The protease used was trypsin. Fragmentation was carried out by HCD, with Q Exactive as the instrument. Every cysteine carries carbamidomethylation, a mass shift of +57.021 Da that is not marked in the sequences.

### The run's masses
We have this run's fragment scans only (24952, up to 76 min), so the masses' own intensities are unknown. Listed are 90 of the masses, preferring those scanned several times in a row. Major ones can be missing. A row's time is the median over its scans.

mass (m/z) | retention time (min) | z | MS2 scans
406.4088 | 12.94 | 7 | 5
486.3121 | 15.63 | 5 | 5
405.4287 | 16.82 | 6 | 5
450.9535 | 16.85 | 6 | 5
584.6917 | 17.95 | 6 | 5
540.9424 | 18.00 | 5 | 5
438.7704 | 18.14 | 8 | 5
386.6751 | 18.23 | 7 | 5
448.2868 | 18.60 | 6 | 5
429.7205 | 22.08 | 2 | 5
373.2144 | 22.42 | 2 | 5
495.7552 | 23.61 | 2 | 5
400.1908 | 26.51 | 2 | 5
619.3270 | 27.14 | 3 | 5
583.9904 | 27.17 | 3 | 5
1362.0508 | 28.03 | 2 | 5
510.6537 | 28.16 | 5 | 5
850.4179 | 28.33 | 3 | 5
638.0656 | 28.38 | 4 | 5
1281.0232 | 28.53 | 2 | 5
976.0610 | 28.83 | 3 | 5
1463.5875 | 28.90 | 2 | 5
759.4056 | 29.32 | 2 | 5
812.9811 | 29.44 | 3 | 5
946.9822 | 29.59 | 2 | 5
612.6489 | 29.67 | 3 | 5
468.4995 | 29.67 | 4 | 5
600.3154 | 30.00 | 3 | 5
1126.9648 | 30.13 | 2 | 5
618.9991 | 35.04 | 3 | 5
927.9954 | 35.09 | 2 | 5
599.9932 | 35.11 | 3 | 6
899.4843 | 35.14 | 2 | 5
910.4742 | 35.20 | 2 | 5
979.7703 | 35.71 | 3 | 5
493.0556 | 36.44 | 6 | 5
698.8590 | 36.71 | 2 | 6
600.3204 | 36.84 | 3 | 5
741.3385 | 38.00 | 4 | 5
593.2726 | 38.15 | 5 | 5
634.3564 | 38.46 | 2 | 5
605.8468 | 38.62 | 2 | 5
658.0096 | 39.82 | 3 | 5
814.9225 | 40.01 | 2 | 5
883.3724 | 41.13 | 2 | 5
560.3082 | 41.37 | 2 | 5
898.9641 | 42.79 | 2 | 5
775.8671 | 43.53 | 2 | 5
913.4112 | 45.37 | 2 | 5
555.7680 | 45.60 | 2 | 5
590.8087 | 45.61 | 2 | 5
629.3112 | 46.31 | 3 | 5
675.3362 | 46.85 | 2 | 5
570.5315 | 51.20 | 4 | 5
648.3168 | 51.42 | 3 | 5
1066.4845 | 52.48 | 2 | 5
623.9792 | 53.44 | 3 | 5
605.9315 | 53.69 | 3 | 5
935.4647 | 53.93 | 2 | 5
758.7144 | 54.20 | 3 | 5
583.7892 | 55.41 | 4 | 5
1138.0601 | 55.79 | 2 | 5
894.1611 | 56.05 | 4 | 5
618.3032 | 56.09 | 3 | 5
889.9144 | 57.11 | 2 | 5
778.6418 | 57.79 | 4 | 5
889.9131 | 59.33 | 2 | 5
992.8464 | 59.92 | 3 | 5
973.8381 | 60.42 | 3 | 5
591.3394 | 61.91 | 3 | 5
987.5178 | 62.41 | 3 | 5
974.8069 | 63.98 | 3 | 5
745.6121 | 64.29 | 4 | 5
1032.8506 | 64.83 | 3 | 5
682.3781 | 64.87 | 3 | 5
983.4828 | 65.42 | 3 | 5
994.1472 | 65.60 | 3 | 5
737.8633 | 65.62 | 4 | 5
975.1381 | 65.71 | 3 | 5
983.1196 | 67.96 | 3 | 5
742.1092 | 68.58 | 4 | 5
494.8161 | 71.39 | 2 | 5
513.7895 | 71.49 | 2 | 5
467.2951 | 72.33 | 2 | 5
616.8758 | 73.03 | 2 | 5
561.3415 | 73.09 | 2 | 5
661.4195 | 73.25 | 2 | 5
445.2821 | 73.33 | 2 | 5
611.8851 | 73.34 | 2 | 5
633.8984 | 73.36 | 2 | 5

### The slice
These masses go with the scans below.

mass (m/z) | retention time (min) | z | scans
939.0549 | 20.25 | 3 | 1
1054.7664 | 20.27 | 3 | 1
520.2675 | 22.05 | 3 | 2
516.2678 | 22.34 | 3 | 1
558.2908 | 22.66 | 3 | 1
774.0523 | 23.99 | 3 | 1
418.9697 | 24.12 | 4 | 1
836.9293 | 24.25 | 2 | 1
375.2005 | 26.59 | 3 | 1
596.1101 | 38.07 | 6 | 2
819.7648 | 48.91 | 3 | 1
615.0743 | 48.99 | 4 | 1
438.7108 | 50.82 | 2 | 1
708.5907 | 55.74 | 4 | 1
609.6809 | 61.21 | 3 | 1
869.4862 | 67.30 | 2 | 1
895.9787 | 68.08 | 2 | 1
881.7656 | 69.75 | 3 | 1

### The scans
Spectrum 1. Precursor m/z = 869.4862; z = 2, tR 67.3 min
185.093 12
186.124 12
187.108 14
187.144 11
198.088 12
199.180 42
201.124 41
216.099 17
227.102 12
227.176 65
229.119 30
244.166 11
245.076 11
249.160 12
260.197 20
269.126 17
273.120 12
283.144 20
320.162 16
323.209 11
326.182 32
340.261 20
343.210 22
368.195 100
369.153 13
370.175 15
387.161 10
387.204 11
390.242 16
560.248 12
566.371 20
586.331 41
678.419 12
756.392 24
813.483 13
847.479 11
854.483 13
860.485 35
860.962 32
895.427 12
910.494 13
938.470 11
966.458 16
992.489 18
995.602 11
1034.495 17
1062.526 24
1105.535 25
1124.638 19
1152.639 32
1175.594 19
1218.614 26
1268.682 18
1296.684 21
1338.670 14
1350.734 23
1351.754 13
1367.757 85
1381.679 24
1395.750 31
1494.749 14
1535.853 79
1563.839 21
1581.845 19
Proposed peptide: not identified

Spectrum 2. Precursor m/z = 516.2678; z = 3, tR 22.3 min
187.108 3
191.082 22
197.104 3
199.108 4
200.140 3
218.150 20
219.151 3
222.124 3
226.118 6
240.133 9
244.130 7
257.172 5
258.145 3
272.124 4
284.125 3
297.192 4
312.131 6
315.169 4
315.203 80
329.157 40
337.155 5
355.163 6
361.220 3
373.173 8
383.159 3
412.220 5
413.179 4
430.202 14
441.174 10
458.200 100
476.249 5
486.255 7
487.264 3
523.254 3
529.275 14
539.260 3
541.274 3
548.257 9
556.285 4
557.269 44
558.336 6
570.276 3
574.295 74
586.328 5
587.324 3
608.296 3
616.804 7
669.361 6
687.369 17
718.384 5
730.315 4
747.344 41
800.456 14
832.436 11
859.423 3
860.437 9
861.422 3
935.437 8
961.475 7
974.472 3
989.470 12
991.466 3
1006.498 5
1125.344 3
Proposed peptide: RGDEVW[+3.9949]IEKDPAK - 90%
Fragment ions: b2-NH3 197.10, y2-H2O 200.14, y2 218.15, internal EK-H2O 240.13, internal KD 244.13, internal EK 258.15, internal DPA 284.13, y3-H2O 297.19, b3-NH3 312.13, y3 315.20, b3 329.16, internal EKD-H2O 355.16, internal EKD 373.17, y4-H2O 412.22, a4 430.20, b4-NH3 441.17, b4 458.20, internal IEKD 486.26, a5 529.28, b5-H2O 539.26, b5 557.27, b10^2+ 616.80, y6-H2O 669.36, y6 687.37, b6-NH3 730.32, b6 747.34, y7 800.46, a8 961.48, b8 989.47

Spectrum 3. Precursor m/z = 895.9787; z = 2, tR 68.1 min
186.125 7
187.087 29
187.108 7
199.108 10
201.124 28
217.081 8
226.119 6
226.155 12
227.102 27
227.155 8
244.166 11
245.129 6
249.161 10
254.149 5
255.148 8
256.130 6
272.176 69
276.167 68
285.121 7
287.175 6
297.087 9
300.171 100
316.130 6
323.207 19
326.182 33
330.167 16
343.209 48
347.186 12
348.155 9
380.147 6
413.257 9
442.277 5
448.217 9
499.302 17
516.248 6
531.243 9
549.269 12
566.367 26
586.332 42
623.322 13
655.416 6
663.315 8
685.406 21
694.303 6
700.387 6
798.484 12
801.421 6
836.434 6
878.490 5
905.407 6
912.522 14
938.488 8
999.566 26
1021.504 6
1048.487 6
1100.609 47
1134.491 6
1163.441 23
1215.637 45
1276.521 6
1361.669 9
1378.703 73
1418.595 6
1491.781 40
Proposed peptide: LWIYDTSNLVSGVPAR - 99%
Fragment ions: internal VS 187.11, internal DT 217.08, internal GVP 254.15, a2 272.18, b2 300.17, y3-NH3 326.18, y3 343.21, internal YDT 380.15, b3 413.26, y4 442.28, y5 499.30, y6 586.33, y7 685.41, y8 798.48, y9 912.52, y10 999.57, y11 1100.61, y12 1215.64, y13-NH3 1361.67, y13 1378.70, y14 1491.78

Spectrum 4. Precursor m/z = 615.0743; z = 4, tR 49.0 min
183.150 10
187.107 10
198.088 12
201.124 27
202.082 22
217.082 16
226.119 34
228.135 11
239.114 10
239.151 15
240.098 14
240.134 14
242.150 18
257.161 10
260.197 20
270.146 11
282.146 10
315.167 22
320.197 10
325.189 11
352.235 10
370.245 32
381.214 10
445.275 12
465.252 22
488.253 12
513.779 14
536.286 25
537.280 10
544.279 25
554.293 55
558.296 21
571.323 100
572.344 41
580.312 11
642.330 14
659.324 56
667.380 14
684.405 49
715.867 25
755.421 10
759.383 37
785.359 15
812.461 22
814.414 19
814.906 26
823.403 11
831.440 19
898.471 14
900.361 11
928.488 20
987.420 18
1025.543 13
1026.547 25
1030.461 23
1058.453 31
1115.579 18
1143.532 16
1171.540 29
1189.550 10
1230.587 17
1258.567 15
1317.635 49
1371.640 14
Proposed peptide: KQISNLQQSISDAEQRGENALK - 99%
Fragment ions: internal IS 201.12, internal SN 202.08, internal NL 228.14, b2-H2O 239.15, b2-NH3 240.13, internal QI 242.15, b2 257.16, y2 260.20, internal ISN 315.17, b3-H2O 352.24, b3 370.25, y4 445.28, b5-NH3 554.29, y10^2+ 558.30, b5 571.32, y12^2+ 659.32, b6-NH3 667.38, b6 684.41, y13^2+ 715.87, y14^2+ 759.38, b7 812.46, y15-H2O^2+ 814.41, y15-NH3^2+ 814.91, y15^2+ 823.40, y8-NH3 898.47, y9-H2O 1026.55, y10 1115.58, y12 1317.64

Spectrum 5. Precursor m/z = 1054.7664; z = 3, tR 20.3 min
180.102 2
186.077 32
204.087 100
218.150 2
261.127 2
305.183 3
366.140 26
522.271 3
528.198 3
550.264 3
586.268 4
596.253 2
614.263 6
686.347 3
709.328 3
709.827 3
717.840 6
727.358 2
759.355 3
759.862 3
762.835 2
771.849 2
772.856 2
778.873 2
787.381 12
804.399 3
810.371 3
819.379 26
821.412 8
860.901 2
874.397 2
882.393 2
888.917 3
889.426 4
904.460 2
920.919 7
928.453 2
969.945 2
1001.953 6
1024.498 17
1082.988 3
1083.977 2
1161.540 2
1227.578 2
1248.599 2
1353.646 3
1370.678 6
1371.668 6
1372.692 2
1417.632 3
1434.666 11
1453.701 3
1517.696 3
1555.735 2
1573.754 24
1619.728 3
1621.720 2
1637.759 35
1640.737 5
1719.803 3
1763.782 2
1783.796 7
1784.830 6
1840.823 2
Proposed peptide: IM[+15.9949]ESHPN[+1727.6130]GTFSAK - 90%
Fragment ions: HexNAc-H2O oxonium 186.08, HexNAc oxonium 204.09, y2 218.15, b2 261.13, y3 305.18, HexHexNAc oxonium 366.14, Hex2HexNAc oxonium 528.20, b5-CH4SO 550.26, a5 586.27, b5-H2O 596.25, b5 614.26, Y0^2+ 717.84, y8-NH3 804.40, Y1^2+ 819.38, y8 821.41, b8 882.39, Y2^2+ 920.92, Y3^2+ 1001.95, Y4^2+ 1082.99, Y0 1434.67, Y1 1637.76, Y1+Fuc 1783.80, Y2 1840.82

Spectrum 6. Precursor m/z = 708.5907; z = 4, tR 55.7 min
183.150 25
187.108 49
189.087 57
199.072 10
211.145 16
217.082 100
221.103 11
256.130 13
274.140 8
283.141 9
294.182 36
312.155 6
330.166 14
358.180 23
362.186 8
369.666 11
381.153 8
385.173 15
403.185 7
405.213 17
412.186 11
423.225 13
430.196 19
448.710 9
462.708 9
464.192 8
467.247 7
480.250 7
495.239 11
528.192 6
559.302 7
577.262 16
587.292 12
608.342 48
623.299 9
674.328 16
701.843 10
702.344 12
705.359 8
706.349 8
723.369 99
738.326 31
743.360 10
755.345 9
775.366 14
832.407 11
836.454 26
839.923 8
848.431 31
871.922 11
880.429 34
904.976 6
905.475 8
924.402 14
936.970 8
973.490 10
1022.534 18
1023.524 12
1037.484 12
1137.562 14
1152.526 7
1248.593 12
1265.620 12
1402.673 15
Proposed peptide: none found

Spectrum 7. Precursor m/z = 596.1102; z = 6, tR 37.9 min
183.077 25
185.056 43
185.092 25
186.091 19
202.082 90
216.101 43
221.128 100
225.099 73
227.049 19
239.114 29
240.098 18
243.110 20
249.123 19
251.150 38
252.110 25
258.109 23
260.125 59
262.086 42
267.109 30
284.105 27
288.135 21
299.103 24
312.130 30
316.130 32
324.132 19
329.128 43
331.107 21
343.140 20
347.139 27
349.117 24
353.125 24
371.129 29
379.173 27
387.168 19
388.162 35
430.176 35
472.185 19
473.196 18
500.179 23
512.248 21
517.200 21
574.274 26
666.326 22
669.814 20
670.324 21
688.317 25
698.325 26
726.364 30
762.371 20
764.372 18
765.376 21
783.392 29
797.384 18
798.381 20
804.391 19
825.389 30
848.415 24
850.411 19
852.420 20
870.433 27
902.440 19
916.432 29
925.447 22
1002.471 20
Proposed peptide: unidentified

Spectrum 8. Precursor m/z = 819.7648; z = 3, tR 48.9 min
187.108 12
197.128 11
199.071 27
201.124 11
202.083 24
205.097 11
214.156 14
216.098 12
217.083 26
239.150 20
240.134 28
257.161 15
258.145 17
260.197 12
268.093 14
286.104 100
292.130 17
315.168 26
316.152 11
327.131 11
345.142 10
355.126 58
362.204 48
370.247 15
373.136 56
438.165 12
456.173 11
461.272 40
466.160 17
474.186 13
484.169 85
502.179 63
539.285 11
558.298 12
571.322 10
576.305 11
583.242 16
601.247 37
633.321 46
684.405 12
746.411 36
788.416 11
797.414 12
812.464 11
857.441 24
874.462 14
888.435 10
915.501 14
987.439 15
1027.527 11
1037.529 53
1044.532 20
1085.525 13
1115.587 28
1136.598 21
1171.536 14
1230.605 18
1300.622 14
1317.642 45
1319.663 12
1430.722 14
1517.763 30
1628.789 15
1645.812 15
Same neutral mass as scan 4, in a different charge state and at about the same time. The peaks in common include scan 4's b3, b5, b6, b7, y2, y10, y10^2+ and y12.
Proposed peptide: KQISNLQQSISDAEQRGENALK - 99%
Fragment ions: b2-H2O 239.15, b2-NH3 240.13, b2 257.16, y2 260.20, internal ISN 315.17, internal ISD 316.15, b3 370.25, y10^2+ 558.30, b5 571.32, b6 684.41, b7 812.46, y8 915.50, y9-NH3 1027.53, y9 1044.53, y10 1115.59, y11 1230.61, y12-NH3 1300.62, y12 1317.64, y13 1430.72, y14 1517.76, y15-NH3 1628.79, y15 1645.81

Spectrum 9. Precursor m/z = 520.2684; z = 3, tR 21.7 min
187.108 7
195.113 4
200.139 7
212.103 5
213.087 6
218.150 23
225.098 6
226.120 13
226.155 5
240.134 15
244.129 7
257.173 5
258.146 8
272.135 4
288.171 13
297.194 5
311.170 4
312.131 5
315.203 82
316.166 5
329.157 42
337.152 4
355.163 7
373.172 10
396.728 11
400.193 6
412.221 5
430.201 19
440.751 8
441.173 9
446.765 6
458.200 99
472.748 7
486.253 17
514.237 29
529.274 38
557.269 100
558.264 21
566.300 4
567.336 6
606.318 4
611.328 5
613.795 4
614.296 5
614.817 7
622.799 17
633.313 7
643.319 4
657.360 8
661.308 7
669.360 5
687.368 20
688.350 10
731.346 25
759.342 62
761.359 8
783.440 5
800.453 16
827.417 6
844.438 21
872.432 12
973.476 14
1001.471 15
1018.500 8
Relative to scan 2, the neutral mass is about 12.00 Da heavier. The peaks in common include that scan's b3, b4, b5, y2, y3, y6 and y7. Shifted by that mass, divided by the ion's charge: that scan's b6 to 759.34, b8 to 1001.47, b10^2+ to 622.80.
Proposed peptide: RGDEVW[+15.9949]IEKDPAK - 90%
Fragment ions: y2-H2O 200.14, internal DP 213.09, y2 218.15, internal EK-H2O 240.13, internal KD 244.13, internal EK 258.15, internal W[+15.9949]I-CO 288.17, y3-H2O 297.19, b3-NH3 312.13, y3 315.20, internal W[+15.9949]I 316.17, b3 329.16, internal EKD-H2O 355.16, internal EKD 373.17, y4-H2O 412.22, b4-NH3 441.17, b4 458.20, internal IEKD 486.25, a5 529.27, b5 557.27, b10-H2O^2+ 613.80, b10-H2O^2+ isotope 614.30, b10^2+ 622.80, y6-H2O 669.36, y6 687.37, a6 731.35, b6 759.34, y7 800.45, a7 844.44, b7 872.43, a8 973.48, b8 1001.47

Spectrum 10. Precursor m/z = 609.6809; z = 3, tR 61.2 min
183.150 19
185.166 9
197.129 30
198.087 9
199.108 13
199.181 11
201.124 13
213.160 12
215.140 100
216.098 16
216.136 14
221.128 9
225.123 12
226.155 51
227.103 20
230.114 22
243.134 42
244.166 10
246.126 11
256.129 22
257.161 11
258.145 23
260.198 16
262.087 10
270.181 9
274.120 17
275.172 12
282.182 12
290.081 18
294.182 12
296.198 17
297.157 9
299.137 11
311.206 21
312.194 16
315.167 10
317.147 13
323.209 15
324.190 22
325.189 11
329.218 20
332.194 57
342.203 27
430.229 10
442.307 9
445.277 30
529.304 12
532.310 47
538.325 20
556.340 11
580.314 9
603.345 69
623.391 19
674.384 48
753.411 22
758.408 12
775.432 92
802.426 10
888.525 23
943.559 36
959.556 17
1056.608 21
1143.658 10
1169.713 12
Proposed peptide: EIVLTQSPAITAASLGQK - 99%
Fragment ions: internal IV-CO 185.17, internal QS-H2O 198.09, internal SL 201.12, internal IV 213.16, a2 215.14, internal QS 216.10, b2-H2O 225.12, internal TQ 230.11, b2 243.13, internal SPA 256.13, y2-H2O 257.16, y2-NH3 258.15, y2 275.17, internal PAI 282.18, internal TQS-H2O 299.14, y3-NH3 315.17, internal TQS 317.15, b3-H2O 324.19, y3 332.19, b3 342.20, internal LTQS 430.23, y4 445.28, y5 532.31, b5-H2O 538.33, b5 556.34, y6 603.35, y7 674.38, b7-H2O 753.41, y8-NH3 758.41, y8 775.43, y9 888.53, y10 959.56, y11 1056.61

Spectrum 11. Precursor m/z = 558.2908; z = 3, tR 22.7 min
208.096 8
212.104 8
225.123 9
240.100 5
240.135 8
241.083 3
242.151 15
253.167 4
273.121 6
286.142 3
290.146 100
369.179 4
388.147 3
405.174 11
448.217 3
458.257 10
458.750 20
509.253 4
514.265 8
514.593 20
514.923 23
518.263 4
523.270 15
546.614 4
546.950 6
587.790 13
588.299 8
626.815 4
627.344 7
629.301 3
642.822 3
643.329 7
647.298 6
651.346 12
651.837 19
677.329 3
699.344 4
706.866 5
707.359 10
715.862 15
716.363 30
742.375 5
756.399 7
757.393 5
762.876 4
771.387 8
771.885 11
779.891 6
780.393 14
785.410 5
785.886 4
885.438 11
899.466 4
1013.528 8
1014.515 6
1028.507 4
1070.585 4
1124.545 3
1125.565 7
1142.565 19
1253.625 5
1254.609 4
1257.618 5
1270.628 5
Proposed peptide: LQEKEELRELN[+0.9840]DR - 99%
Fragment ions: b2-NH3 225.12, b2 242.15, y2-NH3 273.12, y2 290.15, y3-NH3 388.15, y3 405.17, y7^2+ 458.75, y8-H2O^2+ 514.27, y4 518.26, y8^2+ 523.27, y9^2+ 587.79, y5-H2O 629.30, y10-H2O^2+ 642.82, y10-NH3^2+ 643.33, y5 647.30, y10^2+ 651.84, y11-H2O^2+ 707.36, y11^2+ 716.36, y12-H2O^2+ 771.39, y12-NH3^2+ 771.89, y12^2+ 780.39, y7-NH3 899.47, y8-NH3 1028.51

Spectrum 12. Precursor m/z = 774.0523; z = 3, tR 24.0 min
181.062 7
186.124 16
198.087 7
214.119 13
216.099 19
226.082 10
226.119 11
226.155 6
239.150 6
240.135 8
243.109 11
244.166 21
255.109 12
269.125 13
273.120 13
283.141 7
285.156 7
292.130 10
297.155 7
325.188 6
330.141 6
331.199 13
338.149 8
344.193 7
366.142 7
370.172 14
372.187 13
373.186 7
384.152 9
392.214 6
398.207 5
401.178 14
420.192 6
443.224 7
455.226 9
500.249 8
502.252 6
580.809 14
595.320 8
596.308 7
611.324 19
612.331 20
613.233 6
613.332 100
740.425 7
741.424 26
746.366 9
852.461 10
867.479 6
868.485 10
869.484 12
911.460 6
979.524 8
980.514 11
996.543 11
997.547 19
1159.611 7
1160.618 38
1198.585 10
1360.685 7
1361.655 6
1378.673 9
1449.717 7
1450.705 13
Proposed peptide: ASQNVGTNVAW[+31.9898]YQQKPGQSPK - 90%
Fragment ions: internal NV-CO 186.12, internal SQ-H2O 198.09, internal NV 214.12, internal SQ 216.10, y2-H2O 226.16, internal QN 243.11, y2 244.17, internal GTN-H2O 255.11, b3-H2O 269.13, internal GTN 273.12, internal PGQ 283.14, internal NVA 285.16, internal YQ 292.13, internal SQN 330.14, y3 331.20, internal PGQS 370.17, internal NVGT 372.19, a4 373.19, b4-NH3 384.15, b4 401.18, internal YQQ 420.19, b5 500.25, y10^2+ 580.81, y6-H2O 595.32, y6-NH3 596.31, y6 613.33, y7 741.42, y8-NH3 852.46, y8 869.48, y9-H2O 979.52, y9-NH3 980.51, y9 997.55, y10 1160.62, y11-H2O 1360.69, y11-NH3 1361.66, y11 1378.67, y12 1449.72

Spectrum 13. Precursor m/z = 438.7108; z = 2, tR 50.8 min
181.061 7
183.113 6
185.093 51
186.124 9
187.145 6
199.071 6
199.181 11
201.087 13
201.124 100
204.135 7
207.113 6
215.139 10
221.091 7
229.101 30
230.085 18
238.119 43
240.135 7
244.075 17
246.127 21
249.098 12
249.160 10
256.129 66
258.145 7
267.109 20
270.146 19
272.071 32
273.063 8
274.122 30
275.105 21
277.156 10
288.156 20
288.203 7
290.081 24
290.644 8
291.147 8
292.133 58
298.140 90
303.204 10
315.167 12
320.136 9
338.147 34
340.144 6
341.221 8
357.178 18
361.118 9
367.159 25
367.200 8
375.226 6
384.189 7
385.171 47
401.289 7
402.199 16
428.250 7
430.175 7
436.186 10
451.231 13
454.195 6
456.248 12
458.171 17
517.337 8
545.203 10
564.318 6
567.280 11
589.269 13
Proposed peptide: SLSPAECL - 98%
Fragment ions: b2-H2O 183.11, b2 201.12, internal SPA-H2O 238.12, internal SPA 256.13, b3-H2O 270.15, y2-H2O 274.12, b3 288.16, y2 292.13, internal PAE 298.14, internal AEC 361.12, b4-H2O 367.20, internal SPAE 385.17, a5 428.25, b5 456.25, internal PAEC 458.17, b6-H2O 567.28, y5 589.27
Another precursor seems to contribute: EHALLAYTLGVK (3+), giving b2 267.11, y3 303.20, b3 338.15, b4 451.23, y5 517.34, b5 564.32

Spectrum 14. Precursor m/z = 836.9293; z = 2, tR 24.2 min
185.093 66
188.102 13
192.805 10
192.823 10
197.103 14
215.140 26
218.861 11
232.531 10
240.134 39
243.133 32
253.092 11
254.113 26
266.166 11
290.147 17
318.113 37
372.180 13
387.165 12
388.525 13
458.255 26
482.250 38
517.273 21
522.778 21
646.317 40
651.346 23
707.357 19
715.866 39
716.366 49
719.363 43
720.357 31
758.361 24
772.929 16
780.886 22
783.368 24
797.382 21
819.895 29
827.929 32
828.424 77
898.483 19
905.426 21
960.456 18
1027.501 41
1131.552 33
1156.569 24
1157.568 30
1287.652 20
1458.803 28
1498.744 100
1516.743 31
Proposed peptide: LQ[+0.9840]EKEELRELNDR - 98%
Fragment ions: a2 215.14, b2 243.13, y2 290.15, b3 372.18, y3-NH3 387.17, y7^2+ 458.26, y4 517.27, y8^2+ 522.78, y5 646.32, y10^2+ 651.35, y11-NH3^2+ 707.36, y11^2+ 715.87, y11^2+ isotope 716.37, b6 758.36, precursor-H2O^2+ 827.93, precursor-NH3^2+ 828.42, y7-NH3 898.48, b12 1498.74

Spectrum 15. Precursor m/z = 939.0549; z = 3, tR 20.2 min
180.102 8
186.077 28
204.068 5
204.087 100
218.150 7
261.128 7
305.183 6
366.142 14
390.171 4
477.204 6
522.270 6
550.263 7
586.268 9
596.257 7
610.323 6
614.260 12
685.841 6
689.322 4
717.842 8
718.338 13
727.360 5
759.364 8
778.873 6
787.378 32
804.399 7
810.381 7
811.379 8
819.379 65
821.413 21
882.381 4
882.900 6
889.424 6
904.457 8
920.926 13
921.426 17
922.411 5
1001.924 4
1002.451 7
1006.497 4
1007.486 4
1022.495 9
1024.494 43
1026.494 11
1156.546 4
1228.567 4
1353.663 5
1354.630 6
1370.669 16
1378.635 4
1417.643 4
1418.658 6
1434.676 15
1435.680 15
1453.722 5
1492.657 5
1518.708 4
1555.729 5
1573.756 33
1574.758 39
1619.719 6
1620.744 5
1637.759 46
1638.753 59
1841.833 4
Proposed peptide: IM[+15.9949]ESHPN[+1378.4757]GTFSAK as its M+2 isotope - 90%
Fragment ions: HexNAc-H2O oxonium 186.08, HexNAc oxonium 204.09, y2 218.15, b2 261.13, y3 305.18, HexHexNAc oxonium 366.14, b3 390.17, b4 477.20, b5-CH4SO 550.26, a5 586.27, b5-H2O 596.26, y6 610.32, b5 614.26, Y0^2+ 717.84, Y0^2+ isotope 718.34, y8-NH3 804.40, Y1^2+ 819.38, y8 821.41, b8 882.38, Y2^2+ 920.93, Y2^2+ isotope 921.43, y11-H2O 1156.55, Y0 1434.68, Y0 isotope 1435.68, Y1 1637.76, Y1 isotope 1638.75

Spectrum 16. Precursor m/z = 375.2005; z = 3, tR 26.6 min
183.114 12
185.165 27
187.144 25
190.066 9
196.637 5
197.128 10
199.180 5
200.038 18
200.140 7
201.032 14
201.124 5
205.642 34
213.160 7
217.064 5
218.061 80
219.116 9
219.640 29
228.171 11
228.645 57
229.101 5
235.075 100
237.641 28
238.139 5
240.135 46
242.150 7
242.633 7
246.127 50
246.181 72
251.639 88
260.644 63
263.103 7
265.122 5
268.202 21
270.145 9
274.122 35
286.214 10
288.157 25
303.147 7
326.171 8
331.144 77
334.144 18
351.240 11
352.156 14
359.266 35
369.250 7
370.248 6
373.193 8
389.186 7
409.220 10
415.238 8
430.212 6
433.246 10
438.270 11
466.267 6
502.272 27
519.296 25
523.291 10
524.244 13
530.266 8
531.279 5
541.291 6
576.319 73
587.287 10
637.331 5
Proposed peptide: SM[+15.9949]VTLGCLVK - 99%
Fragment ions: b2-H2O 217.06, y2-H2O 228.17, b2 235.08, y2 246.18, y4-NH3^2+ 251.64, b3-CH4SO 270.15, internal LGC 331.14, b3 334.14, y3 359.27, internal CLV 373.19, internal GCLV 430.21, y4-NH3 502.27, y4 519.30, b5-H2O 530.27, y5 576.32, b6-H2O 587.29

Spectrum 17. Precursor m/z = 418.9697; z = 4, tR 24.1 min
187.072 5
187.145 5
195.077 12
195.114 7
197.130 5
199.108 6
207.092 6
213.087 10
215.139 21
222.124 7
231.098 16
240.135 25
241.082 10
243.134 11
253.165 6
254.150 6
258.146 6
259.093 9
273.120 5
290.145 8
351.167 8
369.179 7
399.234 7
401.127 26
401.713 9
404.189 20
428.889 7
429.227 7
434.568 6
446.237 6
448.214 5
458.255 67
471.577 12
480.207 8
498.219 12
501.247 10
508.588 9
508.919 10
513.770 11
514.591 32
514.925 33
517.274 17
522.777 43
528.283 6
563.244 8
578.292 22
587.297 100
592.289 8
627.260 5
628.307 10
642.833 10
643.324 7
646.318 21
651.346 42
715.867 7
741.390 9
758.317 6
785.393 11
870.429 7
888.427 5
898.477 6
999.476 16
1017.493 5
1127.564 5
The same neutral mass as scan 14, at another charge and at about the same time. The peaks in common include that scan's b2, y2, y4, y5, y7^2+, y8^2+, y10^2+ and y11^2+.
Proposed peptide: LQ[+0.9840]EKEELRELNDR - 98%
Fragment ions: a2 215.14, internal Q[+0.9840]E-CO 231.10, internal EK-H2O 240.14, internal Q[+0.9840]E-H2O 241.08, b2 243.13, internal EK 258.15, internal Q[+0.9840]E 259.09, y2-NH3 273.12, y2 290.15, internal ELR 399.23, y6^2+ 401.71, y3 404.19, y10^3+ 434.57, y7^2+ 458.26, y8-H2O^2+ 513.77, y4 517.27, y8^2+ 522.78, internal EELR 528.28, y9-H2O^2+ 578.29, y9^2+ 587.30, y5-H2O 628.31, y10-NH3^2+ 642.83, y5 646.32, y10^2+ 651.35, y11^2+ 715.87, y6-NH3 785.39, y7-NH3 898.48

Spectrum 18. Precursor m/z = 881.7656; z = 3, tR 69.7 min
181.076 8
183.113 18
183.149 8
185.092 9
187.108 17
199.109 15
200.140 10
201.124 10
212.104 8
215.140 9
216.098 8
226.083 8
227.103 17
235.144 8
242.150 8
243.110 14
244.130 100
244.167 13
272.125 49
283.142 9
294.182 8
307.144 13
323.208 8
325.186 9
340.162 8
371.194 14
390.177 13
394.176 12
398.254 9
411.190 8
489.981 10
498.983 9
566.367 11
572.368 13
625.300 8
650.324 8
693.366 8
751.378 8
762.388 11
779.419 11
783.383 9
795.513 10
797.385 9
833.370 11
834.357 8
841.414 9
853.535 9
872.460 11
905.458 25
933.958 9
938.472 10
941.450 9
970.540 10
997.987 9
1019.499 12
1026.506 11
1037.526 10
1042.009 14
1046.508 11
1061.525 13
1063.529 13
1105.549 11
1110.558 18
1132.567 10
Proposed peptide: NQFFLKLNSVTTEDTATYYCAR as its M+1 isotope - 35%; DIQM[+15.9949]TQTTSSLSASLGDRVTISCR - 20%; anything else - 45%
The fragments do not clearly separate these candidates.
Fragment ions, assuming the first: b2-NH3 226.08, b2 243.11, b3 390.18, b5 650.32, y6 833.37, b16^2+ 905.46, b18^2+ 1037.53

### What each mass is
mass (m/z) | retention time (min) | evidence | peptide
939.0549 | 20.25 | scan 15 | IM[+15.9949]ESHPN[+1378.4757]GTFSAK as its M+2 isotope
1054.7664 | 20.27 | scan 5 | IM[+15.9949]ESHPN[+1727.6130]GTFSAK
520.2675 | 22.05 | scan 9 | RGDEVW[+15.9949]IEKDPAK
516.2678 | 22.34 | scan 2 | RGDEVW[+3.9949]IEKDPAK
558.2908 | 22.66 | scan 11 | LQEKEELRELN[+0.9840]DR
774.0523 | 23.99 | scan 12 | ASQNVGTNVAW[+31.9898]YQQKPGQSPK
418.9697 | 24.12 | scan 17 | LQ[+0.9840]EKEELRELNDR
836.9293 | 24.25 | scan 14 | LQ[+0.9840]EKEELRELNDR
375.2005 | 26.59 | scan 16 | SM[+15.9949]VTLGCLVK
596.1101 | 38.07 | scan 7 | unassigned
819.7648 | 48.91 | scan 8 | KQISNLQQSISDAEQRGENALK
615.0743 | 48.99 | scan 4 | KQISNLQQSISDAEQRGENALK
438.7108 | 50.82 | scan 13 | SLSPAECL
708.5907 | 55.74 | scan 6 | unassigned
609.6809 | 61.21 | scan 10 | EIVLTQSPAITAASLGQK
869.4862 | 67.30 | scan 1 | unassigned
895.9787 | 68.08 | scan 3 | LWIYDTSNLVSGVPAR
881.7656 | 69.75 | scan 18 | NQFFLKLNSVTTEDTATYYCAR as its M+1 isotope (only a guess)